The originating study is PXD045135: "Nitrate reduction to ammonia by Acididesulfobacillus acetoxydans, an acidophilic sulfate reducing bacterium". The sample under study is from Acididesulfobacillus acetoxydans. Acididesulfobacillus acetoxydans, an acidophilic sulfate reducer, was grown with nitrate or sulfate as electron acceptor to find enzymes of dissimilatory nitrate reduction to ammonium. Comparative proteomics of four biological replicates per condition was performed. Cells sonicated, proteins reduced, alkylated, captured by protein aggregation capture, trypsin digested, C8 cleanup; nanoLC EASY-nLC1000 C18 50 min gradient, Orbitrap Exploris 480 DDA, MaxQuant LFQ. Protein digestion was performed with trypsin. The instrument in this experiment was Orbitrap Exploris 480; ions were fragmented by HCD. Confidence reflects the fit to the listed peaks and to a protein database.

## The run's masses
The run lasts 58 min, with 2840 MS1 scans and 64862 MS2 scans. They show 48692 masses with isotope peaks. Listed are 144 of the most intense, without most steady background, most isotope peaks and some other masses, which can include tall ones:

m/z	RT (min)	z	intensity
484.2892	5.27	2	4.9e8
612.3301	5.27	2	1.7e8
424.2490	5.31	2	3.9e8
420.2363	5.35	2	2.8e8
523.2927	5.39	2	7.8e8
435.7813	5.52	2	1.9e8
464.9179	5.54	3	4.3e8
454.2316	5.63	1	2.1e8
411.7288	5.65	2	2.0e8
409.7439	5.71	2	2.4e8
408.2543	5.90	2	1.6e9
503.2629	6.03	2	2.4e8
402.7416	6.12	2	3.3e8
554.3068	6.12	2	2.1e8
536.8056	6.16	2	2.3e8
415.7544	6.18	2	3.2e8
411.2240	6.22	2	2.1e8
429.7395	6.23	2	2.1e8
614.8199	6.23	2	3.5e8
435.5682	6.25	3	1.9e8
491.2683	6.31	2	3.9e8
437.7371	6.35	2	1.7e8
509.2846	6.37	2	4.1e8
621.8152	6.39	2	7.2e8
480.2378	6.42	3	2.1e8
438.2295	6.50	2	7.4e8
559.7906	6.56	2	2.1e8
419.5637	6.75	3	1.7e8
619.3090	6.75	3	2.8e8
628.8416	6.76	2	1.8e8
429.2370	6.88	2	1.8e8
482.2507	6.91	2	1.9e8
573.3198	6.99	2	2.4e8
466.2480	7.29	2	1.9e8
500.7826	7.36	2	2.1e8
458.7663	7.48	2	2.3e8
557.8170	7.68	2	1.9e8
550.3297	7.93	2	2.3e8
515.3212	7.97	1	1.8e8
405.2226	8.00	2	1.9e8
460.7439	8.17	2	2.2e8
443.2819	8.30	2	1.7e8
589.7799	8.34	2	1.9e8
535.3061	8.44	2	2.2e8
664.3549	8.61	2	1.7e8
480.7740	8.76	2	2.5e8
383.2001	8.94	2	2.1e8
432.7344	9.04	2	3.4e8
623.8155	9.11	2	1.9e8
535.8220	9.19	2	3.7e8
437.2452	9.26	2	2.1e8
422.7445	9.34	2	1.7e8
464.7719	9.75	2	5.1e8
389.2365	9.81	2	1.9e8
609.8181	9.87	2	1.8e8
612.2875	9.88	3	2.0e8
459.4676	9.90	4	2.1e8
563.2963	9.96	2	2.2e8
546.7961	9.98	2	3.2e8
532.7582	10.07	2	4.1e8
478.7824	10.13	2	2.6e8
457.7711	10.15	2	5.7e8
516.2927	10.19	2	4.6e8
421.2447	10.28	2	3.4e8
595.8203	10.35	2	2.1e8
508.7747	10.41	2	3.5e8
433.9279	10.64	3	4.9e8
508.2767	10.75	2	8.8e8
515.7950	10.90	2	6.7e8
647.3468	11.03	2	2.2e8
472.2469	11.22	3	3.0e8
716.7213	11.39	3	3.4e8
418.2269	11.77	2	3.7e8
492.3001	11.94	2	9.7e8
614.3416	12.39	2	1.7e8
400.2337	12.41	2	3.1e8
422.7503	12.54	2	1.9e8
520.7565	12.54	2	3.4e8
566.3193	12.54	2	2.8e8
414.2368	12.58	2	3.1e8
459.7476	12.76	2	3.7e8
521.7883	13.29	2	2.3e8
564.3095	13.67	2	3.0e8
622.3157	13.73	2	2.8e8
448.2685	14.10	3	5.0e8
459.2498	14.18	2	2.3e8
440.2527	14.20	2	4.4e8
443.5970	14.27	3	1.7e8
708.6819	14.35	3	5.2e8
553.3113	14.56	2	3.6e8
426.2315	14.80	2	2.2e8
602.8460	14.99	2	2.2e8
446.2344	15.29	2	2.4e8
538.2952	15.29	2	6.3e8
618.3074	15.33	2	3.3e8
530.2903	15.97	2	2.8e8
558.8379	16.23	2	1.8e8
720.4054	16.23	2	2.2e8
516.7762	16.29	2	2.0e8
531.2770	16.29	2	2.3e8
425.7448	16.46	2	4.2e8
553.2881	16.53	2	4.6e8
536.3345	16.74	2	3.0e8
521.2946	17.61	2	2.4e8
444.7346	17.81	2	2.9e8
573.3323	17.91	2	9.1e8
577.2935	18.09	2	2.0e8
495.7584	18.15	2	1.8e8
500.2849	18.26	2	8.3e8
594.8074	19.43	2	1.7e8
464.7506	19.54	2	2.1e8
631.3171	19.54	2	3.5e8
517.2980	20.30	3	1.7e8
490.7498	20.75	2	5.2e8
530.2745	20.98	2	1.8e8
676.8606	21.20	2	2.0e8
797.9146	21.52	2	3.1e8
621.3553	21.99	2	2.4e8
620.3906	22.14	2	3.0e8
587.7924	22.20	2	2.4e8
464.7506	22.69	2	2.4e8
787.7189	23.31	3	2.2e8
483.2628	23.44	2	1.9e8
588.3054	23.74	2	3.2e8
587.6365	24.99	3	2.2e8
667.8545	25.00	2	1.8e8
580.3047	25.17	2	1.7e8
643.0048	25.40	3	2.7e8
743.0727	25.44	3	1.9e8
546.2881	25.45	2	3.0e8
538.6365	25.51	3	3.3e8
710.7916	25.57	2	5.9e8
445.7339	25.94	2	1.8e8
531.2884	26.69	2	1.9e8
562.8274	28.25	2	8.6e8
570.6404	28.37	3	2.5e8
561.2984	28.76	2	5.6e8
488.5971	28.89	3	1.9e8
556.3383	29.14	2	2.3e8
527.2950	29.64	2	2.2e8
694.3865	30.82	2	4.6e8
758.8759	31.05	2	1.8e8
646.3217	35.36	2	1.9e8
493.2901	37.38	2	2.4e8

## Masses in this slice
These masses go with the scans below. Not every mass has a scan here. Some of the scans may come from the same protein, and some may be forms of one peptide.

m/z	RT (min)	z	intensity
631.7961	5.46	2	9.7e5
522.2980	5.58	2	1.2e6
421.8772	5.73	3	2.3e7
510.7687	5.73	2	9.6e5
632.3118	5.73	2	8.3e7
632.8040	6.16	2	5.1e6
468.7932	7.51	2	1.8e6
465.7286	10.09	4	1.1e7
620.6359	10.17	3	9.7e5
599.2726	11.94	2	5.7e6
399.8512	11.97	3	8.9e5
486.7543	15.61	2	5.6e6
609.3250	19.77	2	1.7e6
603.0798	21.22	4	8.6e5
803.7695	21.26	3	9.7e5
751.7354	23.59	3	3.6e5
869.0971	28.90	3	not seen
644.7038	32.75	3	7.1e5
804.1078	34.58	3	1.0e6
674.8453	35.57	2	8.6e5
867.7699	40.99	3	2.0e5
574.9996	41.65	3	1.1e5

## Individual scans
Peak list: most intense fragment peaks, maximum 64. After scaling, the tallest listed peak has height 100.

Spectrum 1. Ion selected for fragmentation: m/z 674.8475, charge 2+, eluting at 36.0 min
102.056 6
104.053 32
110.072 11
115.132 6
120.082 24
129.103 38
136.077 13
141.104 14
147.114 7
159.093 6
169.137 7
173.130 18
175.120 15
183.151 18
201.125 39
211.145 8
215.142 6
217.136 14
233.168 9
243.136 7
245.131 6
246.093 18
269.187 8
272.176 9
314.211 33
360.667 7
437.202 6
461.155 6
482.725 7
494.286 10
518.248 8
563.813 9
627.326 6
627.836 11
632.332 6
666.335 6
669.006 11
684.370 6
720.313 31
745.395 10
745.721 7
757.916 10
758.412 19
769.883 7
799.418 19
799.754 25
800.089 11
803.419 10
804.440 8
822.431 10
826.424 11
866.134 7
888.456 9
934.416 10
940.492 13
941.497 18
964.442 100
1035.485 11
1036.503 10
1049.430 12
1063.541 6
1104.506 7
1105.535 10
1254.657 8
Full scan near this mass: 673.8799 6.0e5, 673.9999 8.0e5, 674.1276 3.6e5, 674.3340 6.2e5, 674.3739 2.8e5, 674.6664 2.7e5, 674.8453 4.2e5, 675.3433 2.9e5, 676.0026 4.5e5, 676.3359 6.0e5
Leading candidate: SLLAPFPADMMR [99%]
From: Abasic site processing protein (DEACI_0893, A0A8S0WWF1)
Interpreted peaks:
102.056 6 unknown
104.053 32 imm(M)
110.072 11 unknown
115.132 6 unknown
120.082 24 imm(F)
129.103 38 unknown
136.077 13 unknown
141.104 14 unknown
147.114 7 unknown
159.093 6 unknown
169.137 7 unknown
173.130 18 a2
175.120 15 y1
183.151 18 unknown
201.125 39 b2
211.145 8 unknown
215.142 6 unknown
217.136 14 unknown
233.168 9 unknown
243.136 7 unknown
245.131 6 unknown
246.093 18 unknown
269.187 8 unknown
272.176 9 unknown
314.211 33 b3
360.667 7 y6 2+
437.202 6 y3
461.155 6 unknown
482.725 7 y8 2+
494.286 10 unknown
518.248 8 y9 2+
563.813 9 unknown
627.326 6 unknown
627.836 11 unknown
632.332 6 unknown
666.335 6 precursor-NH3 2+
669.006 11 unknown
684.370 6 unknown
720.313 31 y6
745.395 10 unknown
745.721 7 unknown
757.916 10 unknown
758.412 19 unknown
769.883 7 unknown
799.418 19 unknown
799.754 25 unknown
800.089 11 unknown
803.419 10 unknown
804.440 8 unknown
822.431 10 unknown
826.424 11 unknown
866.134 7 unknown
888.456 9 unknown
934.416 10 unknown
940.492 13 unknown
941.497 18 unknown
964.442 100 y8
1035.485 11 y9
1036.503 10 unknown
1049.430 12 unknown
1063.541 6 unknown
1104.506 7 unknown
1105.535 10 unknown
1254.657 8 unknown

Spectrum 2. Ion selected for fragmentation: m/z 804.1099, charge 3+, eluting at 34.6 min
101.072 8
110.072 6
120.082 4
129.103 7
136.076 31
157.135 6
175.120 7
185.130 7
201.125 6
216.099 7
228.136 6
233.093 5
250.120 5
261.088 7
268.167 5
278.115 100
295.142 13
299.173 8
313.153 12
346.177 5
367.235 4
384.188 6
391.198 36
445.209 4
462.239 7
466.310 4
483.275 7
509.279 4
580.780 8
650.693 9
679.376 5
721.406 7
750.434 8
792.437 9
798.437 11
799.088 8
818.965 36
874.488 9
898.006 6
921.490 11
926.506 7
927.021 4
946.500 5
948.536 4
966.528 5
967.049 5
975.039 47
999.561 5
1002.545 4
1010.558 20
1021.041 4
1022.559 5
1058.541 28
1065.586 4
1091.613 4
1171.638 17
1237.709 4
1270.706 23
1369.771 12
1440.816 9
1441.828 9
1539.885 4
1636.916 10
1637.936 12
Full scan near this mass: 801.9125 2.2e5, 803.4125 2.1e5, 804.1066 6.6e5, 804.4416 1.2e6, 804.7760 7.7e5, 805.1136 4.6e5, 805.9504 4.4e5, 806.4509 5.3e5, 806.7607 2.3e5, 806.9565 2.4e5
Leading candidate: YNIAPSQPVAVVIHEAGVNYLR [99%]
From: Abasic site processing protein (DEACI_0893, A0A8S0WWF1)
Interpreted peaks:
101.072 8 imm(Q)
110.072 6 imm(H)
120.082 4 unknown
129.103 7 unknown
136.076 31 imm(Y)
157.135 6 internal IA-CO
175.120 7 y1
185.130 7 internal IA
201.125 6 unknown
216.099 7 internal SQ
228.136 6 internal NI
233.093 5 unknown
250.120 5 a2
261.088 7 b2-NH3
268.167 5 internal PVA
278.115 100 b2
295.142 13 internal PSQ-H2O
299.173 8 internal NIA
313.153 12 internal PSQ
346.177 5 unknown
367.235 4 internal PVAV
384.188 6 internal APSQ
391.198 36 b3
445.209 4 b4-NH3
462.239 7 b4
466.310 4 unknown
483.275 7 unknown
509.279 4 unknown
580.780 8 unknown
650.693 9 unknown
679.376 5 unknown
721.406 7 y6
750.434 8 unknown
792.437 9 y7
798.437 11 precursor-NH3 3+
799.088 8 unknown
818.965 36 y15 2+
874.488 9 y16-NH3 2+
898.006 6 unknown
921.490 11 y8
926.506 7 y17 2+
927.021 4 unknown
946.500 5 unknown
948.536 4 unknown
966.528 5 y18-NH3 2+
967.049 5 unknown
975.039 47 y18 2+
999.561 5 unknown
1002.545 4 unknown
1010.558 20 y19 2+
1021.041 4 unknown
1022.559 5 unknown
1058.541 28 y9
1065.586 4 unknown
1091.613 4 unknown
1171.638 17 y10
1237.709 4 unknown
1270.706 23 y11
1369.771 12 y12
1440.816 9 y13
1441.828 9 y13 M+1
1539.885 4 y14
1636.916 10 y15
1637.936 12 unknown

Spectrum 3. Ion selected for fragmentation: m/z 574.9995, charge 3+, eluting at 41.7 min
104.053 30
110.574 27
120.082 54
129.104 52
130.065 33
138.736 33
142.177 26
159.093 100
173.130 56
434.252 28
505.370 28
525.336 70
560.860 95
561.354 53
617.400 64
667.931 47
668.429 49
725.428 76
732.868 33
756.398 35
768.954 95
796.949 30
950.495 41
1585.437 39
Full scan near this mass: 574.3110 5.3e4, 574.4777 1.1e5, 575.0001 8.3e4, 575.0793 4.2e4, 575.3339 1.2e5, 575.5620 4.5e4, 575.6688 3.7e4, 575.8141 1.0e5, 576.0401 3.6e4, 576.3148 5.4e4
Leading candidate: WSDTLAGLVAALRPPR [90%]
From: 6-phosphogluconate dehydrogenase, decarboxylating (DEACI_3355, A0A8S0XCN4)
Interpreted peaks:
104.053 30 unknown
110.574 27 unknown
120.082 54 unknown
129.104 52 unknown
130.065 33 unknown
138.736 33 unknown
142.177 26 unknown
159.093 100 imm(W)
173.130 56 unknown
434.252 28 unknown
505.370 28 unknown
525.336 70 y4
560.860 95 y11 2+
561.354 53 unknown
617.400 64 y12 2+
667.931 47 y13 2+
668.429 49 y13 2+ M+1
725.428 76 y14 2+
732.868 33 unknown
756.398 35 unknown
768.954 95 y15 2+
796.949 30 unknown
950.495 41 unknown
1585.437 39 unknown

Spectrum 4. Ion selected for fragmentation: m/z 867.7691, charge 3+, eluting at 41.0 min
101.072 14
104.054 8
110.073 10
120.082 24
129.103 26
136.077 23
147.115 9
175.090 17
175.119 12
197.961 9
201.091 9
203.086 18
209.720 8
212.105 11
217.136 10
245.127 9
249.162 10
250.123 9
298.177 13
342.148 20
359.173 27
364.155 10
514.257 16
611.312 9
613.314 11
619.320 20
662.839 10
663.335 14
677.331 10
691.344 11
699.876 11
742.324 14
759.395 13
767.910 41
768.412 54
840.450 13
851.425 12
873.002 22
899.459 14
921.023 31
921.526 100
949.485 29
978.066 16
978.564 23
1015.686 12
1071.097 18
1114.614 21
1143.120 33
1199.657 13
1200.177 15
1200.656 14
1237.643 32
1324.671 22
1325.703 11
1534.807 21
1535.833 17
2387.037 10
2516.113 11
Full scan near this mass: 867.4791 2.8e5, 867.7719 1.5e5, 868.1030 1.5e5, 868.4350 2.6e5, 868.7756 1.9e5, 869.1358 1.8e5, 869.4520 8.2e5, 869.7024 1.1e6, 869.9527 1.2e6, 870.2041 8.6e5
Leading candidate: NPFMTLYAEPISPLQHAWEAASK [90%]
From: Trimethylamine methyltransferase MttB (DEACI_1268, A0A8S0Y2C3)
Interpreted peaks:
101.072 14 imm(Q)
104.054 8 imm(M)
110.073 10 imm(H)
120.082 24 imm(F)
129.103 26 y1-H2O
136.077 23 imm(Y)
147.115 9 y1
175.090 17 unknown
175.119 12 unknown
197.961 9 unknown
201.091 9 unknown
203.086 18 unknown
209.720 8 unknown
212.105 11 b2
217.136 10 unknown
245.127 9 unknown
249.162 10 unknown
250.123 9 unknown
298.177 13 internal PIS
342.148 20 b3-NH3
359.173 27 b3
364.155 10 internal YAE
514.257 16 y9 2+
611.312 9 unknown
613.314 11 unknown
619.320 20 y11 2+
662.839 10 y12 2+
663.335 14 y12 2+ M+1
677.331 10 unknown
691.344 11 y6
699.876 11 unknown
742.324 14 unknown
759.395 13 y14-NH3 2+
767.910 41 y14 2+
768.412 54 y14 2+ M+1
840.450 13 unknown
851.425 12 unknown
873.002 22 unknown
899.459 14 unknown
921.023 31 unknown
921.526 100 unknown
949.485 29 y17 2+
978.066 16 unknown
978.564 23 unknown
1015.686 12 unknown
1071.097 18 unknown
1114.614 21 unknown
1143.120 33 unknown
1199.657 13 unknown
1200.177 15 unknown
1200.656 14 unknown
1237.643 32 y11
1324.671 22 y12
1325.703 11 unknown
1534.807 21 y14
1535.833 17 unknown
2387.037 10 unknown
2516.113 11 unknown

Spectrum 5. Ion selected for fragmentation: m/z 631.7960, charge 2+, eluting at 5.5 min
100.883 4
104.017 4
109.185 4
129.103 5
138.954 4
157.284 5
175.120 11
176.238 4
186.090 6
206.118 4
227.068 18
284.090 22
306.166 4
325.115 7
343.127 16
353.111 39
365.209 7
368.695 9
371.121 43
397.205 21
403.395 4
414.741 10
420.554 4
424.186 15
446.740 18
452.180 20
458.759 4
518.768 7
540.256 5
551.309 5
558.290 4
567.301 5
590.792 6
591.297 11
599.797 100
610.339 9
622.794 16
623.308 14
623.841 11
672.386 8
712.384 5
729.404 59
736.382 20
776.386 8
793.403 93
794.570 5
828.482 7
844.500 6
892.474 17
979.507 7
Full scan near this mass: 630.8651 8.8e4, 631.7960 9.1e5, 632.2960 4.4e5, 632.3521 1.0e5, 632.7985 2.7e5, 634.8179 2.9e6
Leading candidate: EN[Ammonia-loss]GSVGGQM[Oxidation]TKR [75%]; alternatively other [25%]
From: Small, acid-soluble spore proteins, alpha/beta type (DEACI_2463, A0A8S0WPA8), if the peptide is right
Interpreted peaks:
100.883 4 unknown
104.017 4 unknown
109.185 4 unknown
129.103 5 unknown
138.954 4 unknown
157.284 5 unknown
175.120 11 y1
176.238 4 unknown
186.090 6 internal GQ
206.118 4 unknown
227.068 18 b2
284.090 22 b3
306.166 4 unknown
325.115 7 unknown
343.127 16 a4
353.111 39 b4-H2O
365.209 7 y7-CH4SO 2+
368.695 9 y6 2+
371.121 43 b4
397.205 21 y7 2+
403.395 4 unknown
414.741 10 y8-CH4SO 2+
420.554 4 unknown
424.186 15 unknown
446.740 18 y8 2+
452.180 20 b5-H2O
458.759 4 unknown
518.768 7 y10 2+
540.256 5 unknown
551.309 5 unknown
558.290 4 unknown
567.301 5 unknown
590.792 6 unknown
591.297 11 unknown
599.797 100 precursor-CH4SO 2+
610.339 9 unknown
622.794 16 precursor-H2O 2+
623.308 14 unknown
623.841 11 unknown
672.386 8 y6-CH4SO
712.384 5 unknown
729.404 59 y7-CH4SO
736.382 20 y6
776.386 8 unknown
793.403 93 y7
794.570 5 unknown
828.482 7 unknown
844.500 6 unknown
892.474 17 y8
979.507 7 y9

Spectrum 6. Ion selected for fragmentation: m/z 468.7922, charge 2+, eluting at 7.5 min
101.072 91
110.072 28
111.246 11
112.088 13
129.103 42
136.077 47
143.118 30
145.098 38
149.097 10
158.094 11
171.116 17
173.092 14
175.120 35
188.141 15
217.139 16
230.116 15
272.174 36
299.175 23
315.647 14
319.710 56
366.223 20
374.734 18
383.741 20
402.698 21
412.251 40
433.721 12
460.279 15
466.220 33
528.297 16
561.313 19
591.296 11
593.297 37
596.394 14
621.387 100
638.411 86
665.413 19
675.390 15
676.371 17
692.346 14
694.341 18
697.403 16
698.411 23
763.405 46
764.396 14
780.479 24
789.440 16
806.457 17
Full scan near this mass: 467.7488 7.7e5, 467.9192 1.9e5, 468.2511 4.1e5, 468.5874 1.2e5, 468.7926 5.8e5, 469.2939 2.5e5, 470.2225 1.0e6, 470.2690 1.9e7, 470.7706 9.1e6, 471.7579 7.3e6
Leading candidate: LGQPLRPR [99%]
From: Abasic site processing protein (DEACI_0893, A0A8S0WWF1)
Interpreted peaks:
101.072 91 imm(Q)
110.072 28 unknown
111.246 11 unknown
112.088 13 imm(R-NH3)
129.103 42 unknown
136.077 47 unknown
143.118 30 a2
145.098 38 unknown
149.097 10 unknown
158.094 11 y1-NH3
171.116 17 b2
173.092 14 unknown
175.120 35 y1
188.141 15 unknown
217.139 16 unknown
230.116 15 unknown
272.174 36 y2
299.175 23 b3
315.647 14 unknown
319.710 56 y5 2+
366.223 20 unknown
374.734 18 unknown
383.741 20 y6 2+
402.698 21 unknown
412.251 40 y7 2+
433.721 12 unknown
460.279 15 precursor-NH3 2+
466.220 33 unknown
528.297 16 unknown
561.313 19 unknown
591.296 11 unknown
593.297 37 unknown
596.394 14 unknown
621.387 100 y5-NH3
638.411 86 y5
665.413 19 b6
675.390 15 unknown
676.371 17 unknown
692.346 14 unknown
694.341 18 unknown
697.403 16 unknown
698.411 23 unknown
763.405 46 unknown
764.396 14 unknown
780.479 24 unknown
789.440 16 unknown
806.457 17 unknown

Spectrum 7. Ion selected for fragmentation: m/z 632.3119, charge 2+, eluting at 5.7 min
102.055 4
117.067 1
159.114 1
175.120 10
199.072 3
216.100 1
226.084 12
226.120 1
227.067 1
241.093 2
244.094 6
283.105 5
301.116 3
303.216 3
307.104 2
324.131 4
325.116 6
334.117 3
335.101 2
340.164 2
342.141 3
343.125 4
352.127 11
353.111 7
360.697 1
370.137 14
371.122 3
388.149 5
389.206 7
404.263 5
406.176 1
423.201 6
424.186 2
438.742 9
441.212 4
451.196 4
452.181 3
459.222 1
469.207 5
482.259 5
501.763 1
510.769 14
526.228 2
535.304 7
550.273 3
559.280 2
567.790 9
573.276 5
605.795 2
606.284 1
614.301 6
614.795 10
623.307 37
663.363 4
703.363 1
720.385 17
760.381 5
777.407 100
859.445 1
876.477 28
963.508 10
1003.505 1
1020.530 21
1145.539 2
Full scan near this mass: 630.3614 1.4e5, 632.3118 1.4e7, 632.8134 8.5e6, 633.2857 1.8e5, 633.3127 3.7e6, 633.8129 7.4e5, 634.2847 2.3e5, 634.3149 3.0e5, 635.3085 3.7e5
Leading candidate: ENGSVGGQMTKR [99%]
From: Small, acid-soluble spore proteins, alpha/beta type (DEACI_2463, A0A8S0WPA8)
Interpreted peaks:
102.055 4 a1
117.067 1 unknown
159.114 1 unknown
175.120 10 y1
199.072 3 unknown
216.100 1 a2
226.084 12 b2-H2O
226.120 1 unknown
227.067 1 b2-NH3
241.093 2 unknown
244.094 6 b2
283.105 5 b3-H2O
301.116 3 b3
303.216 3 y2
307.104 2 unknown
324.131 4 unknown
325.116 6 unknown
334.117 3 unknown
335.101 2 unknown
340.164 2 unknown
342.141 3 unknown
343.125 4 unknown
352.127 11 unknown
353.111 7 unknown
360.697 1 y6 2+
370.137 14 b4-H2O
371.122 3 b4-NH3
388.149 5 b4
389.206 7 y7 2+
404.263 5 y3
406.176 1 unknown
423.201 6 unknown
424.186 2 unknown
438.742 9 y8 2+
441.212 4 unknown
451.196 4 unknown
452.181 3 unknown
459.222 1 unknown
469.207 5 b5-H2O
482.259 5 y9 2+
501.763 1 y10-H2O 2+
510.769 14 y10 2+
526.228 2 b6-H2O
535.304 7 y4
550.273 3 unknown
559.280 2 y11-NH3 2+
567.790 9 y11 2+
573.276 5 unknown
605.795 2 unknown
606.284 1 unknown
614.301 6 unknown
614.795 10 unknown
623.307 37 precursor-H2O 2+
663.363 4 y5
703.363 1 y6-NH3
720.385 17 y6
760.381 5 y7-NH3
777.407 100 y7
859.445 1 y8-NH3
876.477 28 y8
963.508 10 y9
1003.505 1 y10-NH3
1020.530 21 y10
1145.539 2 unknown

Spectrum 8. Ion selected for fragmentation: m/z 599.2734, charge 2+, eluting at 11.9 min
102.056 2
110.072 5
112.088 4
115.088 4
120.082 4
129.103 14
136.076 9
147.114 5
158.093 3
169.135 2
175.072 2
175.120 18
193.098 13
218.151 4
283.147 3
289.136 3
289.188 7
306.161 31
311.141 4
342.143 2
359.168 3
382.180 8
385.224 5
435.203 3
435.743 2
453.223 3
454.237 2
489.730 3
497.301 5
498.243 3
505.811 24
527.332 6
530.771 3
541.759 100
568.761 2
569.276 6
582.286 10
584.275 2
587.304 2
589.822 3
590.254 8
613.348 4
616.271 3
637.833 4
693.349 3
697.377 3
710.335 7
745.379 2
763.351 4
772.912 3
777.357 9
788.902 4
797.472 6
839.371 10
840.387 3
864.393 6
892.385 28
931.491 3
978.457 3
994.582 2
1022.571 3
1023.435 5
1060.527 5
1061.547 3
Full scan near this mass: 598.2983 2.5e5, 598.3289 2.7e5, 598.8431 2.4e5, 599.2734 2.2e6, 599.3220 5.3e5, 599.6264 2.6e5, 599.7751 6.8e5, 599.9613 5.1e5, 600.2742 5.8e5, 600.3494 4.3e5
Leading candidate: DSREQFEMR [99%]
From: Small ribosomal subunit protein uS10 (rpsJ, A0A8S0X3J1)
Interpreted peaks:
102.056 2 imm(E)
110.072 5 unknown
112.088 4 imm(R-NH3)
115.088 4 unknown
120.082 4 imm(F)
129.103 14 unknown
136.076 9 unknown
147.114 5 unknown
158.093 3 y1-NH3
169.135 2 unknown
175.072 2 a2
175.120 18 y1
193.098 13 unknown
218.151 4 unknown
283.147 3 unknown
289.136 3 y2-NH3
289.188 7 unknown
306.161 31 y2
311.141 4 unknown
342.143 2 b3-NH3
359.168 3 b3
382.180 8 b6 2+
385.224 5 unknown
435.203 3 y3
435.743 2 unknown
453.223 3 unknown
454.237 2 unknown
489.730 3 y7-NH3 2+
497.301 5 unknown
498.243 3 y7 2+
505.811 24 unknown
527.332 6 unknown
530.771 3 unknown
541.759 100 y8 2+
568.761 2 unknown
569.276 6 unknown
582.286 10 unknown
584.275 2 unknown
587.304 2 unknown
589.822 3 unknown
590.254 8 unknown
613.348 4 unknown
616.271 3 b5
637.833 4 unknown
693.349 3 unknown
697.377 3 unknown
710.335 7 y5
745.379 2 unknown
763.351 4 b6
772.912 3 unknown
777.357 9 unknown
788.902 4 unknown
797.472 6 unknown
839.371 10 y6
840.387 3 unknown
864.393 6 a7
892.385 28 b7
931.491 3 unknown
978.457 3 y7-NH3
994.582 2 unknown
1022.571 3 unknown
1023.435 5 b8
1060.527 5 unknown
1061.547 3 unknown

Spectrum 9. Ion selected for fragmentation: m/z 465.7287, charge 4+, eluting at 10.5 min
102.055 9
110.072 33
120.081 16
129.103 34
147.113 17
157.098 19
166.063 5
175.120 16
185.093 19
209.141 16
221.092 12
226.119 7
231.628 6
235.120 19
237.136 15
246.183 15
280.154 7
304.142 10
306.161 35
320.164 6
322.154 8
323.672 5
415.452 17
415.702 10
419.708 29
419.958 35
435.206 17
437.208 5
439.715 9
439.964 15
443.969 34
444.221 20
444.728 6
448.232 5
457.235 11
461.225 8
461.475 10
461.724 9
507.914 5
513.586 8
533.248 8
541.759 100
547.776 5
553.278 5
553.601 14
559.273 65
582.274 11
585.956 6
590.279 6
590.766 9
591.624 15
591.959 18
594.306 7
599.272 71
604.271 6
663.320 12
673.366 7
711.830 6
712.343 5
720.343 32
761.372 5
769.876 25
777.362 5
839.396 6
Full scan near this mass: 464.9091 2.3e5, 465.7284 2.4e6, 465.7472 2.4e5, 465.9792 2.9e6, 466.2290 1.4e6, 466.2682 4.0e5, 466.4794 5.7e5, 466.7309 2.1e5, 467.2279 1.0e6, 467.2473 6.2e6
Compared with scan 8, the neutral mass is about 662.35 Da heavier. Shared peaks include scan 8's y1, y2, y3 and y8 2+.
Leading candidate: SPHVNKDSREQFEMR [99%]
From: Small ribosomal subunit protein uS10 (rpsJ, A0A8S0X3J1)
Interpreted peaks:
102.055 9 imm(E)
110.072 33 imm(H)
120.081 16 imm(F)
129.103 34 unknown
147.113 17 unknown
157.098 19 a2
166.063 5 unknown
175.120 16 y1
185.093 19 b2
209.141 16 internal HV-CO
221.092 12 unknown
226.119 7 unknown
231.628 6 unknown
235.120 19 internal PH
237.136 15 internal HV
246.183 15 unknown
280.154 7 unknown
304.142 10 b3-H2O
306.161 35 y2
320.164 6 unknown
322.154 8 b3
323.672 5 b6-NH3 2+
415.452 17 unknown
415.702 10 unknown
419.708 29 y13 4+
419.958 35 y13 4+ M+1
435.206 17 y3
437.208 5 unknown
439.715 9 unknown
439.964 15 unknown
443.969 34 y14 4+
444.221 20 y14 4+ M+1
444.728 6 unknown
448.232 5 internal PHVN
457.235 11 unknown
461.225 8 precursor-H2O 4+
461.475 10 precursor-NH3 4+
461.724 9 precursor-NH3 4+ M+1
507.914 5 unknown
513.586 8 y12 3+
533.248 8 y8-NH3 2+
541.759 100 y8 2+
547.776 5 unknown
553.278 5 unknown
553.601 14 unknown
559.273 65 y13 3+
582.274 11 y4
585.956 6 unknown
590.279 6 unknown
590.766 9 unknown
591.624 15 y14 3+
591.959 18 y14 3+ M+1
594.306 7 unknown
599.272 71 y9 2+
604.271 6 unknown
663.320 12 y10 2+
673.366 7 unknown
711.830 6 y11-NH3 2+
712.343 5 unknown
720.343 32 y11 2+
761.372 5 unknown
769.876 25 y12 2+
777.362 5 unknown
839.396 6 unknown

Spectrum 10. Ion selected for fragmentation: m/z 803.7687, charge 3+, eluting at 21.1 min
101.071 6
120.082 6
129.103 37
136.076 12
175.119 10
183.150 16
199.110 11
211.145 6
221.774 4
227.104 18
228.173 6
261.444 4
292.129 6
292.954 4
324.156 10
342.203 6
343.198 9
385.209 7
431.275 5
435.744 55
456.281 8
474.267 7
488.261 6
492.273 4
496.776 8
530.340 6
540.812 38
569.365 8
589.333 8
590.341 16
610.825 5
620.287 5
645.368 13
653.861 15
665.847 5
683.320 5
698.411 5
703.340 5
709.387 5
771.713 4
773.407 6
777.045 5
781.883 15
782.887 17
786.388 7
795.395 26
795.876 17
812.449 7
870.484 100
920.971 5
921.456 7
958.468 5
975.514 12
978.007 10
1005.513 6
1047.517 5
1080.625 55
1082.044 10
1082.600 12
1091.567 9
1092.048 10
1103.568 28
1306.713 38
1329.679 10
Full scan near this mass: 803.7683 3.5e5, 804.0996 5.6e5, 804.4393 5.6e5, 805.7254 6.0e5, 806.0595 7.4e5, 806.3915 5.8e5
Leading candidate: VKDIIENYQPEPLPQDVQKR [99%]
From: Trimethylamine methyltransferase MttB (DEACI_1268, A0A8S0Y2C3)
Interpreted peaks:
101.071 6 imm(Q)
120.082 6 unknown
129.103 37 unknown
136.076 12 imm(Y)
175.119 10 y1
183.150 16 unknown
199.110 11 internal PE-CO
211.145 6 b2-NH3
221.774 4 unknown
227.104 18 internal PE
228.173 6 b2
261.444 4 unknown
292.129 6 internal YQ
292.954 4 unknown
324.156 10 internal PEP
342.203 6 internal DII
343.198 9 b3
385.209 7 unknown
431.275 5 y3
435.744 55 y7 2+
456.281 8 b4
474.267 7 unknown
488.261 6 b8 2+
492.273 4 unknown
496.776 8 unknown
530.340 6 y4
540.812 38 y9 2+
569.365 8 b5
589.333 8 unknown
590.341 16 unknown
610.825 5 unknown
620.287 5 unknown
645.368 13 y5
653.861 15 y11 2+
665.847 5 unknown
683.320 5 unknown
698.411 5 b6
703.340 5 unknown
709.387 5 y12-NH3 2+
771.713 4 unknown
773.407 6 unknown
777.045 5 unknown
781.883 15 unknown
782.887 17 unknown
786.388 7 unknown
795.395 26 unknown
795.876 17 unknown
812.449 7 b7
870.484 100 y7
920.971 5 y15 2+
921.456 7 unknown
958.468 5 unknown
975.514 12 b8
978.007 10 unknown
1005.513 6 unknown
1047.517 5 unknown
1080.625 55 y9
1082.044 10 unknown
1082.600 12 unknown
1091.567 9 y18 2+
1092.048 10 unknown
1103.568 28 b9
1306.713 38 y11
1329.679 10 b11

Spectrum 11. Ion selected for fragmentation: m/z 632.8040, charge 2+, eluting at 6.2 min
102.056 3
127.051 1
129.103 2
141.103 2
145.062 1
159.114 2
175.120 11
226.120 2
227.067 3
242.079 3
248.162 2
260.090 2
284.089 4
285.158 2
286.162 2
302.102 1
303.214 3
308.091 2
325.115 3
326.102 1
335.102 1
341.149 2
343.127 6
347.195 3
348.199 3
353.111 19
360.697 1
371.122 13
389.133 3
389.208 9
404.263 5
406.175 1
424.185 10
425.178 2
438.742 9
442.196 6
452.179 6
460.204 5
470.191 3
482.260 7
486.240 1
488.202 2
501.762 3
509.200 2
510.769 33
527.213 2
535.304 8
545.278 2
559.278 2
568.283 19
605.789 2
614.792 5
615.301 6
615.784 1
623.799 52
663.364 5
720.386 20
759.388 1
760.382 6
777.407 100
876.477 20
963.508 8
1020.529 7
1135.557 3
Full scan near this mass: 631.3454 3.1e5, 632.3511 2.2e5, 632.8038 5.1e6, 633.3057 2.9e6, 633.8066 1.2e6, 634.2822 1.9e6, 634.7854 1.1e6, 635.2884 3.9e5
Compared with scan 7, the neutral mass is about 0.98 Da heavier. The peaks in common include scan 7's y7, y7 2+, y8, y8 2+, y9, y9 2+, y10 and y10 2+. Moved by the same mass, divided by the ion's charge: that scan's b3 to 302.102, b4 to 389.133, y11 2+ to 568.283.
Leading candidate: EN[Deamidated]GSVGGQMTKR [99%]
From: Small, acid-soluble spore proteins, alpha/beta type (DEACI_2463, A0A8S0WPA8)
Interpreted peaks:
102.056 3 a1
127.051 1 internal GS-H2O
129.103 2 unknown
141.103 2 unknown
145.062 1 internal GS
159.114 2 unknown
175.120 11 y1
226.120 2 unknown
227.067 3 b2-H2O
242.079 3 internal N[Deamidated]GS-H2O
248.162 2 unknown
260.090 2 internal N[Deamidated]GS
284.089 4 b3-H2O
285.158 2 unknown
286.162 2 unknown
302.102 1 b3
303.214 3 y2
308.091 2 unknown
325.115 3 unknown
326.102 1 unknown
335.102 1 unknown
341.149 2 unknown
343.127 6 unknown
347.195 3 unknown
348.199 3 unknown
353.111 19 unknown
360.697 1 y6 2+
371.122 13 b4-H2O
389.133 3 b4
389.208 9 y7 2+
404.263 5 y3
406.175 1 unknown
424.185 10 unknown
425.178 2 unknown
438.742 9 y8 2+
442.196 6 unknown
452.179 6 unknown
460.204 5 a5
470.191 3 b5-H2O
482.260 7 y9 2+
486.240 1 unknown
488.202 2 b5
501.762 3 y10-H2O 2+
509.200 2 unknown
510.769 33 y10 2+
527.213 2 b6-H2O
535.304 8 y4
545.278 2 unknown
559.278 2 y11-H2O 2+
568.283 19 y11 2+
605.789 2 unknown
614.792 5 unknown
615.301 6 unknown
615.784 1 unknown
623.799 52 precursor-H2O 2+
663.364 5 y5
720.386 20 y6
759.388 1 unknown
760.382 6 y7-NH3
777.407 100 y7
876.477 20 y8
963.508 8 y9
1020.529 7 y10
1135.557 3 y11

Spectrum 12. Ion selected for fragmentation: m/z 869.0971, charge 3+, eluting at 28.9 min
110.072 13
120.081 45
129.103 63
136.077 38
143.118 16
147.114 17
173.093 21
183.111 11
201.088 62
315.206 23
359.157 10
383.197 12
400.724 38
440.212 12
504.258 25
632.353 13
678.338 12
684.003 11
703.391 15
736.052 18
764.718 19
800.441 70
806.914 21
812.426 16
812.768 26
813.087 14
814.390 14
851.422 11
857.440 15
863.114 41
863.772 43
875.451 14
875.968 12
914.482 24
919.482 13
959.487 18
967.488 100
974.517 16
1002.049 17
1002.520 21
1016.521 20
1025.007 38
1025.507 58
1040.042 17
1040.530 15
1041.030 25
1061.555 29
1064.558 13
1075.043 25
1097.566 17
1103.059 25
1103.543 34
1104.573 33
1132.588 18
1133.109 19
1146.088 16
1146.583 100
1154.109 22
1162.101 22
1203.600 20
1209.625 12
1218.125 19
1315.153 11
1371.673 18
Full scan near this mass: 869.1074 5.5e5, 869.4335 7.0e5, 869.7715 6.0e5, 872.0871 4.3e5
Leading candidate: EALSGVDPSHGALYFFNPAKTNNR [90%]
From: Spore cortex-lytic enzyme (DEACI_0390, A0A8S0VVL5)
Interpreted peaks:
110.072 13 imm(H)
120.081 45 imm(F)
129.103 63 unknown
136.077 38 imm(Y)
143.118 16 unknown
147.114 17 unknown
173.093 21 a2
183.111 11 unknown
201.088 62 b2
315.206 23 unknown
359.157 10 internal SGVD
383.197 12 b4-H2O
400.724 38 y7 2+
440.212 12 b5-H2O
504.258 25 y4
632.353 13 y5
678.338 12 unknown
684.003 11 unknown
703.391 15 y6
736.052 18 unknown
764.718 19 y21 3+
800.441 70 y7
806.914 21 y14 2+
812.426 16 unknown
812.768 26 unknown
813.087 14 unknown
814.390 14 unknown
851.422 11 unknown
857.440 15 unknown
863.114 41 precursor-H2O 3+
863.772 43 unknown
875.451 14 y15 2+
875.968 12 unknown
914.482 24 y8
919.482 13 unknown
959.487 18 unknown
967.488 100 y17 2+
974.517 16 unknown
1002.049 17 unknown
1002.520 21 unknown
1016.521 20 unknown
1025.007 38 y18 2+
1025.507 58 y18 2+ M+1
1040.042 17 unknown
1040.530 15 unknown
1041.030 25 unknown
1061.555 29 y9
1064.558 13 unknown
1075.043 25 unknown
1097.566 17 unknown
1103.059 25 y20 2+
1103.543 34 unknown
1104.573 33 unknown
1132.588 18 unknown
1133.109 19 unknown
1146.088 16 unknown
1146.583 100 y21 2+
1154.109 22 unknown
1162.101 22 unknown
1203.600 20 unknown
1209.625 12 unknown
1218.125 19 unknown
1315.153 11 unknown
1371.673 18 y11

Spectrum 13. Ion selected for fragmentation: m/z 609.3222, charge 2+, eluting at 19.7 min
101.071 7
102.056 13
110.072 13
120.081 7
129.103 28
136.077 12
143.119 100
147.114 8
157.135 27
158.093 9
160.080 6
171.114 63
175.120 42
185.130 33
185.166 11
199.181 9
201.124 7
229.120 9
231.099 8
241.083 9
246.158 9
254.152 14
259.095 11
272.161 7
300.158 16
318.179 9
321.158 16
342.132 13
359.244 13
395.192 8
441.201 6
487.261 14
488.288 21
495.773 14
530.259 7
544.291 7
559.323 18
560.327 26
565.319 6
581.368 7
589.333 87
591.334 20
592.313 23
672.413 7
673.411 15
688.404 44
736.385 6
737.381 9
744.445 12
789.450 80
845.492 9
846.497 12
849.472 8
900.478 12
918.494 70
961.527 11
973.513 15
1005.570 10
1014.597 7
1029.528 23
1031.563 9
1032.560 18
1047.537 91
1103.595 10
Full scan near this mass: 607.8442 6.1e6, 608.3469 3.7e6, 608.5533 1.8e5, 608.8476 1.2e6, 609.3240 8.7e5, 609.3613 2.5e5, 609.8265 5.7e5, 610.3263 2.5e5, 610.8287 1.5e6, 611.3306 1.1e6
Leading candidate: AVEETVTELAR [90%]
From: 6-phosphogluconate dehydrogenase, decarboxylating (DEACI_3355, A0A8S0XCN4)
Interpreted peaks:
101.071 7 unknown
102.056 13 imm(E)
110.072 13 unknown
120.081 7 unknown
129.103 28 unknown
136.077 12 unknown
143.119 100 a2
147.114 8 unknown
157.135 27 internal LA-CO
158.093 9 y1-NH3
160.080 6 unknown
171.114 63 b2
175.120 42 y1
185.130 33 internal LA
185.166 11 unknown
199.181 9 unknown
201.124 7 internal TV
229.120 9 internal VE
231.099 8 internal ET
241.083 9 internal EE-H2O
246.158 9 y2
254.152 14 unknown
259.095 11 internal EE
272.161 7 a3
300.158 16 b3
318.179 9 unknown
321.158 16 unknown
342.132 13 unknown
359.244 13 y3
395.192 8 unknown
441.201 6 unknown
487.261 14 unknown
488.288 21 y4
495.773 14 unknown
530.259 7 unknown
544.291 7 unknown
559.323 18 unknown
560.327 26 unknown
565.319 6 unknown
581.368 7 unknown
589.333 87 y5
591.334 20 unknown
592.313 23 unknown
672.413 7 unknown
673.411 15 unknown
688.404 44 y6
736.385 6 unknown
737.381 9 unknown
744.445 12 unknown
789.450 80 y7
845.492 9 unknown
846.497 12 unknown
849.472 8 unknown
900.478 12 y8-H2O
918.494 70 y8
961.527 11 unknown
973.513 15 unknown
1005.570 10 unknown
1014.597 7 unknown
1029.528 23 y9-H2O
1031.563 9 unknown
1032.560 18 unknown
1047.537 91 y9
1103.595 10 unknown

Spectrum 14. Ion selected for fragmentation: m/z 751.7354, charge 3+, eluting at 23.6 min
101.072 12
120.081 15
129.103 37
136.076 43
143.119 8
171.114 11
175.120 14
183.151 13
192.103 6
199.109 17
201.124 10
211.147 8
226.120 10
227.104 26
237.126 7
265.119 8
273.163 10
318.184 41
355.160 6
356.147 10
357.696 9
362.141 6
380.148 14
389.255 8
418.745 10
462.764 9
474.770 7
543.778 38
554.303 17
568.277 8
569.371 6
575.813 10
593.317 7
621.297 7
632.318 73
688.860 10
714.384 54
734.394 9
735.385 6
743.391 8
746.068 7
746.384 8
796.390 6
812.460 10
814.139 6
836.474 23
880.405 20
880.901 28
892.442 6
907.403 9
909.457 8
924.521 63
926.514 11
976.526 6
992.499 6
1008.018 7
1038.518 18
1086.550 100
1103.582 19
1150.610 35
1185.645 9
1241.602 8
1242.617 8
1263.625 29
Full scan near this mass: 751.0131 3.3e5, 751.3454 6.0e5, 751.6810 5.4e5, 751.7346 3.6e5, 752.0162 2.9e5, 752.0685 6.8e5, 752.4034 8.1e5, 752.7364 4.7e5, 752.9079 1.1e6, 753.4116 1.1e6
Relative to scan 10, this peptide measures about 156.10 Da lighter. Shared peaks include that scan's b5, b7 and b9. Moved by the same mass, divided by the ion's charge: scan 10's y7 to 714.384 (y6 here), y7 2+ to 357.696 (y6 2+ here), y9 to 924.521 (y8 here), y9 2+ to 462.764 (y8 2+ here), y11 to 1150.610 (y10 here).
Leading candidate: VKDIIENYQPEPLPQDVQK [90%]
From: Trimethylamine methyltransferase MttB (DEACI_1268, A0A8S0Y2C3)
Interpreted peaks:
101.072 12 imm(Q)
120.081 15 unknown
129.103 37 y1-H2O
136.076 43 imm(Y)
143.119 8 unknown
171.114 11 unknown
175.120 14 unknown
183.151 13 unknown
192.103 6 unknown
199.109 17 unknown
201.124 10 unknown
211.147 8 b2-NH3
226.120 10 unknown
227.104 26 unknown
237.126 7 unknown
265.119 8 unknown
273.163 10 unknown
318.184 41 unknown
355.160 6 unknown
356.147 10 unknown
357.696 9 y6 2+
362.141 6 unknown
380.148 14 unknown
389.255 8 unknown
418.745 10 unknown
462.764 9 y8 2+
474.770 7 unknown
543.778 38 b9-NH3 2+
554.303 17 unknown
568.277 8 internal PQDVQ
569.371 6 b5
575.813 10 y10 2+
593.317 7 unknown
621.297 7 unknown
632.318 73 unknown
688.860 10 unknown
714.384 54 y6
734.394 9 unknown
735.385 6 unknown
743.391 8 unknown
746.068 7 precursor-NH3 3+
746.384 8 unknown
796.390 6 unknown
812.460 10 b7
814.139 6 unknown
836.474 23 unknown
880.405 20 unknown
880.901 28 unknown
892.442 6 unknown
907.403 9 unknown
909.457 8 unknown
924.521 63 y8
926.514 11 unknown
976.526 6 unknown
992.499 6 unknown
1008.018 7 unknown
1038.518 18 unknown
1086.550 100 b9-NH3
1103.582 19 b9
1150.610 35 y10
1185.645 9 unknown
1241.602 8 unknown
1242.617 8 unknown
1263.625 29 unknown

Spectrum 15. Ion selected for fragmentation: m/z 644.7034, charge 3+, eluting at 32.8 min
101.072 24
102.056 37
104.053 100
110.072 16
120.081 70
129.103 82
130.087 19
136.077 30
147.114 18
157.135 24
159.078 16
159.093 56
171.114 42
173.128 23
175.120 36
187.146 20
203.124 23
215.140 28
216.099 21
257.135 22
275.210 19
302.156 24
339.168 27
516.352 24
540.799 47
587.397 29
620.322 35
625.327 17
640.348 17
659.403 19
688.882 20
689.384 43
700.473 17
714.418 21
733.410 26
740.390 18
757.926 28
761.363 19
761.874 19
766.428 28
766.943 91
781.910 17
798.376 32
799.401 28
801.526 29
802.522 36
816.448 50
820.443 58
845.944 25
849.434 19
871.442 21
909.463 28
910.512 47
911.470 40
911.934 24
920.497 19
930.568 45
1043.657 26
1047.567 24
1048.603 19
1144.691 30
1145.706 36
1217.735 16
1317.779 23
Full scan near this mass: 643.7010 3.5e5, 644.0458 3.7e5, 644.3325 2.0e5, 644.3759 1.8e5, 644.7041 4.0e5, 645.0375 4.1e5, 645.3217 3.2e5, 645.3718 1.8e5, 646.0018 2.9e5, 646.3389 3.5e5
Leading candidate: IGMVSQTATIETIAGALKK [99%]
From: Hydroxymethylpyrimidine/phosphomethylpyrimidine kinase (DEACI_1408, A0A8S0X4U2)
Interpreted peaks:
101.072 24 imm(Q)
102.056 37 imm(E)
104.053 100 imm(M)
110.072 16 unknown
120.081 70 unknown
129.103 82 y1-H2O
130.087 19 y1-NH3
136.077 30 unknown
147.114 18 y1
157.135 24 unknown
159.078 16 unknown
159.093 56 unknown
171.114 42 b2
173.128 23 unknown
175.120 36 unknown
187.146 20 unknown
203.124 23 unknown
215.140 28 unknown
216.099 21 unknown
257.135 22 unknown
275.210 19 y2
302.156 24 b3
339.168 27 unknown
516.352 24 y5
540.799 47 unknown
587.397 29 y6
620.322 35 unknown
625.327 17 unknown
640.348 17 unknown
659.403 19 unknown
688.882 20 unknown
689.384 43 unknown
700.473 17 y7
714.418 21 y14-NH3 2+
733.410 26 unknown
740.390 18 unknown
757.926 28 y15-NH3 2+
761.363 19 unknown
761.874 19 unknown
766.428 28 unknown
766.943 91 unknown
781.910 17 unknown
798.376 32 unknown
799.401 28 unknown
801.526 29 y8
802.522 36 unknown
816.448 50 unknown
820.443 58 unknown
845.944 25 unknown
849.434 19 unknown
871.442 21 b9-H2O
909.463 28 unknown
910.512 47 unknown
911.470 40 unknown
911.934 24 unknown
920.497 19 unknown
930.568 45 y9
1043.657 26 y10
1047.567 24 unknown
1048.603 19 unknown
1144.691 30 y11
1145.706 36 unknown
1217.735 16 unknown
1317.779 23 unknown

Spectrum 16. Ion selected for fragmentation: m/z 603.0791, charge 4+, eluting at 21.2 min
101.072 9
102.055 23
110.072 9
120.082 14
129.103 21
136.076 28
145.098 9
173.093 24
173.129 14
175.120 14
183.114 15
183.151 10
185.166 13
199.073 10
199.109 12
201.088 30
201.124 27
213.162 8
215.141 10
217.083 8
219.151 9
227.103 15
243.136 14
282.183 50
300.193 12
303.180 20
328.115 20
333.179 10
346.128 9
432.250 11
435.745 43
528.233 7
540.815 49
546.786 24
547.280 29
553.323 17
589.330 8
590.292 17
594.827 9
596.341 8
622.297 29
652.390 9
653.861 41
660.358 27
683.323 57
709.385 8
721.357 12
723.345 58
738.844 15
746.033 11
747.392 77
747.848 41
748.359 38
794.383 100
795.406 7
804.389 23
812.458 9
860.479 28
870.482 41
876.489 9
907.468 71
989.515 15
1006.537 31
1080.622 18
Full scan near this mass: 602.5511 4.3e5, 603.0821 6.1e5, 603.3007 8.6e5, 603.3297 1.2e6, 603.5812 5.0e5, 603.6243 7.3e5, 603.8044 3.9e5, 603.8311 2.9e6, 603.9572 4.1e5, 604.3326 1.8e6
Same neutral mass as scan 10, at another charge and at about the same time. The peaks in common include that scan's b7, y1, y7, y7 2+, y9, y9 2+ and y11 2+.
Leading candidate: VKDIIENYQPEPLPQDVQKR [90%]
From: Trimethylamine methyltransferase MttB (DEACI_1268, A0A8S0Y2C3)
Interpreted peaks:
101.072 9 imm(Q)
102.055 23 imm(E)
110.072 9 unknown
120.082 14 unknown
129.103 21 unknown
136.076 28 imm(Y)
145.098 9 unknown
173.093 24 unknown
173.129 14 unknown
175.120 14 y1
183.114 15 unknown
183.151 10 unknown
185.166 13 unknown
199.073 10 unknown
199.109 12 unknown
201.088 30 unknown
201.124 27 unknown
213.162 8 unknown
215.141 10 unknown
217.083 8 unknown
219.151 9 unknown
227.103 15 unknown
243.136 14 unknown
282.183 50 unknown
300.193 12 unknown
303.180 20 unknown
328.115 20 unknown
333.179 10 unknown
346.128 9 unknown
432.250 11 unknown
435.745 43 y7 2+
528.233 7 unknown
540.815 49 y9 2+
546.786 24 unknown
547.280 29 unknown
553.323 17 unknown
589.330 8 unknown
590.292 17 unknown
594.827 9 unknown
596.341 8 unknown
622.297 29 unknown
652.390 9 unknown
653.861 41 y11 2+
660.358 27 unknown
683.323 57 unknown
709.385 8 y12-NH3 2+
721.357 12 unknown
723.345 58 unknown
738.844 15 unknown
746.033 11 unknown
747.392 77 unknown
747.848 41 unknown
748.359 38 unknown
794.383 100 unknown
795.406 7 unknown
804.389 23 unknown
812.458 9 b7
860.479 28 unknown
870.482 41 y7
876.489 9 unknown
907.468 71 unknown
989.515 15 unknown
1006.537 31 unknown
1080.622 18 y9
Further peaks fit a co-eluting peptide: VTVIATGFDQR, 2+, precursor 603.83. Ions: b2 201.124, b3 300.193, y2 303.180, y5 622.297, y6 723.345, y7 794.383, y8 907.468, y9 1006.537

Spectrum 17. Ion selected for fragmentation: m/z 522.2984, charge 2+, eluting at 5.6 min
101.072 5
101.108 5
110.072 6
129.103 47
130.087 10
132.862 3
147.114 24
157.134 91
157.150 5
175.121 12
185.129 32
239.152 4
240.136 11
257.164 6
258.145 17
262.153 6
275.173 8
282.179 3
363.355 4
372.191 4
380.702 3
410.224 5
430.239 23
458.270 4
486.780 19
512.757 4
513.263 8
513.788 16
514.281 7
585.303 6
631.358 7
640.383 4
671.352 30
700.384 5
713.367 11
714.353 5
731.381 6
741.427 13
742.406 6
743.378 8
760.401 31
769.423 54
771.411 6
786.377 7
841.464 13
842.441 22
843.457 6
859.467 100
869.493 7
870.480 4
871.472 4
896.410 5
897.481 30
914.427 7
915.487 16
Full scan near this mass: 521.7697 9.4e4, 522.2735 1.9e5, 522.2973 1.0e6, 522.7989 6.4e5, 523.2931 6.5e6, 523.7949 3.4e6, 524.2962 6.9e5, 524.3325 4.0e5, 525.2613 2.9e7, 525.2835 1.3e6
Leading candidate: AIVERAEQK [99%]
From: Trimethylamine methyltransferase MttB (DEACI_1268, A0A8S0Y2C3)
Interpreted peaks:
101.072 5 imm(Q)
101.108 5 imm(K)
110.072 6 unknown
129.103 47 y1-H2O
130.087 10 y1-NH3
132.862 3 unknown
147.114 24 y1
157.134 91 a2
157.150 5 unknown
175.121 12 unknown
185.129 32 b2
239.152 4 unknown
240.136 11 unknown
257.164 6 y2-H2O
258.145 17 y2-NH3
262.153 6 unknown
275.173 8 y2
282.179 3 unknown
363.355 4 unknown
372.191 4 y6-NH3 2+
380.702 3 y6 2+
410.224 5 unknown
430.239 23 y7 2+
458.270 4 unknown
486.780 19 y8 2+
512.757 4 unknown
513.263 8 unknown
513.788 16 precursor-NH3 2+
514.281 7 unknown
585.303 6 unknown
631.358 7 y5
640.383 4 b6
671.352 30 unknown
700.384 5 unknown
713.367 11 unknown
714.353 5 unknown
731.381 6 unknown
741.427 13 a7
742.406 6 unknown
743.378 8 y6-NH3
760.401 31 y6
769.423 54 b7
771.411 6 unknown
786.377 7 unknown
841.464 13 y7-H2O
842.441 22 y7-NH3
843.457 6 unknown
859.467 100 y7
869.493 7 a8
870.480 4 unknown
871.472 4 unknown
896.410 5 unknown
897.481 30 b8
914.427 7 unknown
915.487 16 unknown

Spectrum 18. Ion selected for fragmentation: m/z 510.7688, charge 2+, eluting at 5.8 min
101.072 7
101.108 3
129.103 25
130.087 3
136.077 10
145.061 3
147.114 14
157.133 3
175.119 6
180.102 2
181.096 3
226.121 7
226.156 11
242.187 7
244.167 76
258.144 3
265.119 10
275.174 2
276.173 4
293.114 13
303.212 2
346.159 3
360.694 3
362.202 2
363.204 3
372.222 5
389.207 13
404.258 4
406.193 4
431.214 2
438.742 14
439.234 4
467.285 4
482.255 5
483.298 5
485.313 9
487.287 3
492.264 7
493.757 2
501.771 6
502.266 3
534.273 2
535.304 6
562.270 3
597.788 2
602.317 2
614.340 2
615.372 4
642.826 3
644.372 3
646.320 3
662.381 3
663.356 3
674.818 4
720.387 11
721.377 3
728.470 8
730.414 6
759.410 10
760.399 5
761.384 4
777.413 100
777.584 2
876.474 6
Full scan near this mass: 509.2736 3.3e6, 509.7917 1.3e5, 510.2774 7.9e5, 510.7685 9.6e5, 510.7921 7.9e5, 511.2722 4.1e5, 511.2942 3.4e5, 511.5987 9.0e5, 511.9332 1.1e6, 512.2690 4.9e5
Compared with scan 7, this peptide measures about 243.09 Da lighter. The two peak together, so the shorter may have broken off the longer in the ion source. Shared peaks include scan 7's y5, y6, y6 2+, y7, y7 2+, y8, y8 2+ and y9 2+. Shifted by that mass: scan 7's b4 to 145.061 (b2 here).
Leading candidate: GSVGGQMTKR [99%]
From: Small, acid-soluble spore proteins, alpha/beta type (DEACI_2463, A0A8S0WPA8)
Interpreted peaks:
101.072 7 imm(Q)
101.108 3 imm(K)
129.103 25 unknown
130.087 3 unknown
136.077 10 unknown
145.061 3 b2
147.114 14 unknown
157.133 3 unknown
175.119 6 y1
180.102 2 unknown
181.096 3 unknown
226.121 7 b3-H2O
226.156 11 unknown
242.187 7 unknown
244.167 76 unknown
258.144 3 unknown
265.119 10 unknown
275.174 2 unknown
276.173 4 unknown
293.114 13 unknown
303.212 2 y2
346.159 3 unknown
360.694 3 y6 2+
362.202 2 unknown
363.204 3 unknown
372.222 5 unknown
389.207 13 y7 2+
404.258 4 y3
406.193 4 unknown
431.214 2 unknown
438.742 14 y8 2+
439.234 4 unknown
467.285 4 unknown
482.255 5 y9 2+
483.298 5 unknown
485.313 9 unknown
487.287 3 unknown
492.264 7 unknown
493.757 2 unknown
501.771 6 precursor-H2O 2+
502.266 3 unknown
534.273 2 unknown
535.304 6 y4
562.270 3 unknown
597.788 2 unknown
602.317 2 unknown
614.340 2 unknown
615.372 4 unknown
642.826 3 unknown
644.372 3 unknown
646.320 3 unknown
662.381 3 unknown
663.356 3 y5
674.818 4 unknown
720.387 11 y6
721.377 3 unknown
728.470 8 unknown
730.414 6 unknown
759.410 10 unknown
760.399 5 unknown
761.384 4 unknown
777.413 100 y7
777.584 2 unknown
876.474 6 y8

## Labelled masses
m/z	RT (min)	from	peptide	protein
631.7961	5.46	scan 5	EN[Ammonia-loss]GSVGGQM[Oxidation]TKR (uncertain)	Small, acid-soluble spore proteins, alpha/beta type (A0A8S0WPA8), if the peptide is right
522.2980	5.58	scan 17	AIVERAEQK	Trimethylamine methyltransferase MttB (A0A8S0Y2C3)
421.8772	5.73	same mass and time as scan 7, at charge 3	ENGSVGGQMTKR	Small, acid-soluble spore proteins, alpha/beta type (A0A8S0WPA8)
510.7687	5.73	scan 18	GSVGGQMTKR	Small, acid-soluble spore proteins, alpha/beta type (A0A8S0WPA8)
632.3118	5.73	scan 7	ENGSVGGQMTKR	Small, acid-soluble spore proteins, alpha/beta type (A0A8S0WPA8)
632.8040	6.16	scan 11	EN[Deamidated]GSVGGQMTKR	Small, acid-soluble spore proteins, alpha/beta type (A0A8S0WPA8)
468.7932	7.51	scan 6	LGQPLRPR	Abasic site processing protein (A0A8S0WWF1)
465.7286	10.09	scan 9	SPHVNKDSREQFEMR	rpsJ
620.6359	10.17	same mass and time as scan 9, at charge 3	SPHVNKDSREQFEMR	rpsJ
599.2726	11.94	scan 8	DSREQFEMR	rpsJ
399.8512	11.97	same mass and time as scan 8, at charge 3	DSREQFEMR	rpsJ
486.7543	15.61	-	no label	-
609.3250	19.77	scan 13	AVEETVTELAR	6-phosphogluconate dehydrogenase, decarboxylating (A0A8S0XCN4)
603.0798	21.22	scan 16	VKDIIENYQPEPLPQDVQKR	Trimethylamine methyltransferase MttB (A0A8S0Y2C3)
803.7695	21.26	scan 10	VKDIIENYQPEPLPQDVQKR	Trimethylamine methyltransferase MttB (A0A8S0Y2C3)
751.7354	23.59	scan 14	VKDIIENYQPEPLPQDVQK	Trimethylamine methyltransferase MttB (A0A8S0Y2C3)
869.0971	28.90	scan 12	EALSGVDPSHGALYFFNPAKTNNR	Spore cortex-lytic enzyme (A0A8S0VVL5)
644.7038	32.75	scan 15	IGMVSQTATIETIAGALKK	Hydroxymethylpyrimidine/phosphomethylpyrimidine kinase (A0A8S0X4U2)
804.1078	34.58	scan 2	YNIAPSQPVAVVIHEAGVNYLR	Abasic site processing protein (A0A8S0WWF1)
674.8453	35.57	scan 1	SLLAPFPADMMR	Abasic site processing protein (A0A8S0WWF1)
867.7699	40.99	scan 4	NPFMTLYAEPISPLQHAWEAASK	Trimethylamine methyltransferase MttB (A0A8S0Y2C3)
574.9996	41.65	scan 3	WSDTLAGLVAALRPPR	6-phosphogluconate dehydrogenase, decarboxylating (A0A8S0XCN4)

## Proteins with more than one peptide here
- Scans 1, 2 and 6: 3 peptides of Abasic site processing protein (DEACI_0893, A0A8S0WWF1). These scans cover residues 22-51 and 187-198 of its 227 residues.
- Scans 3 and 13: 2 peptides of 6-phosphogluconate dehydrogenase, decarboxylating (DEACI_3355, A0A8S0XCN4). These scans cover residues 46-61 and 72-82 of its 301 residues.
- Scans 4, 10, 14, 16 and 17: 4 peptides of Trimethylamine methyltransferase MttB (DEACI_1268, A0A8S0Y2C3). These scans cover residues 202-224, 453-472 and 475-483 of its 485 residues.
- Scans 7, 11 and 18: 2 peptides of Small, acid-soluble spore proteins, alpha/beta type (DEACI_2463, A0A8S0WPA8). These scans cover residues 42-53 of its 68 residues. Scan 5 may belong here too.
- Scans 8 and 9: 2 peptides of Small ribosomal subunit protein uS10 (rpsJ, A0A8S0X3J1). These scans cover residues 53-67 of its 101 residues.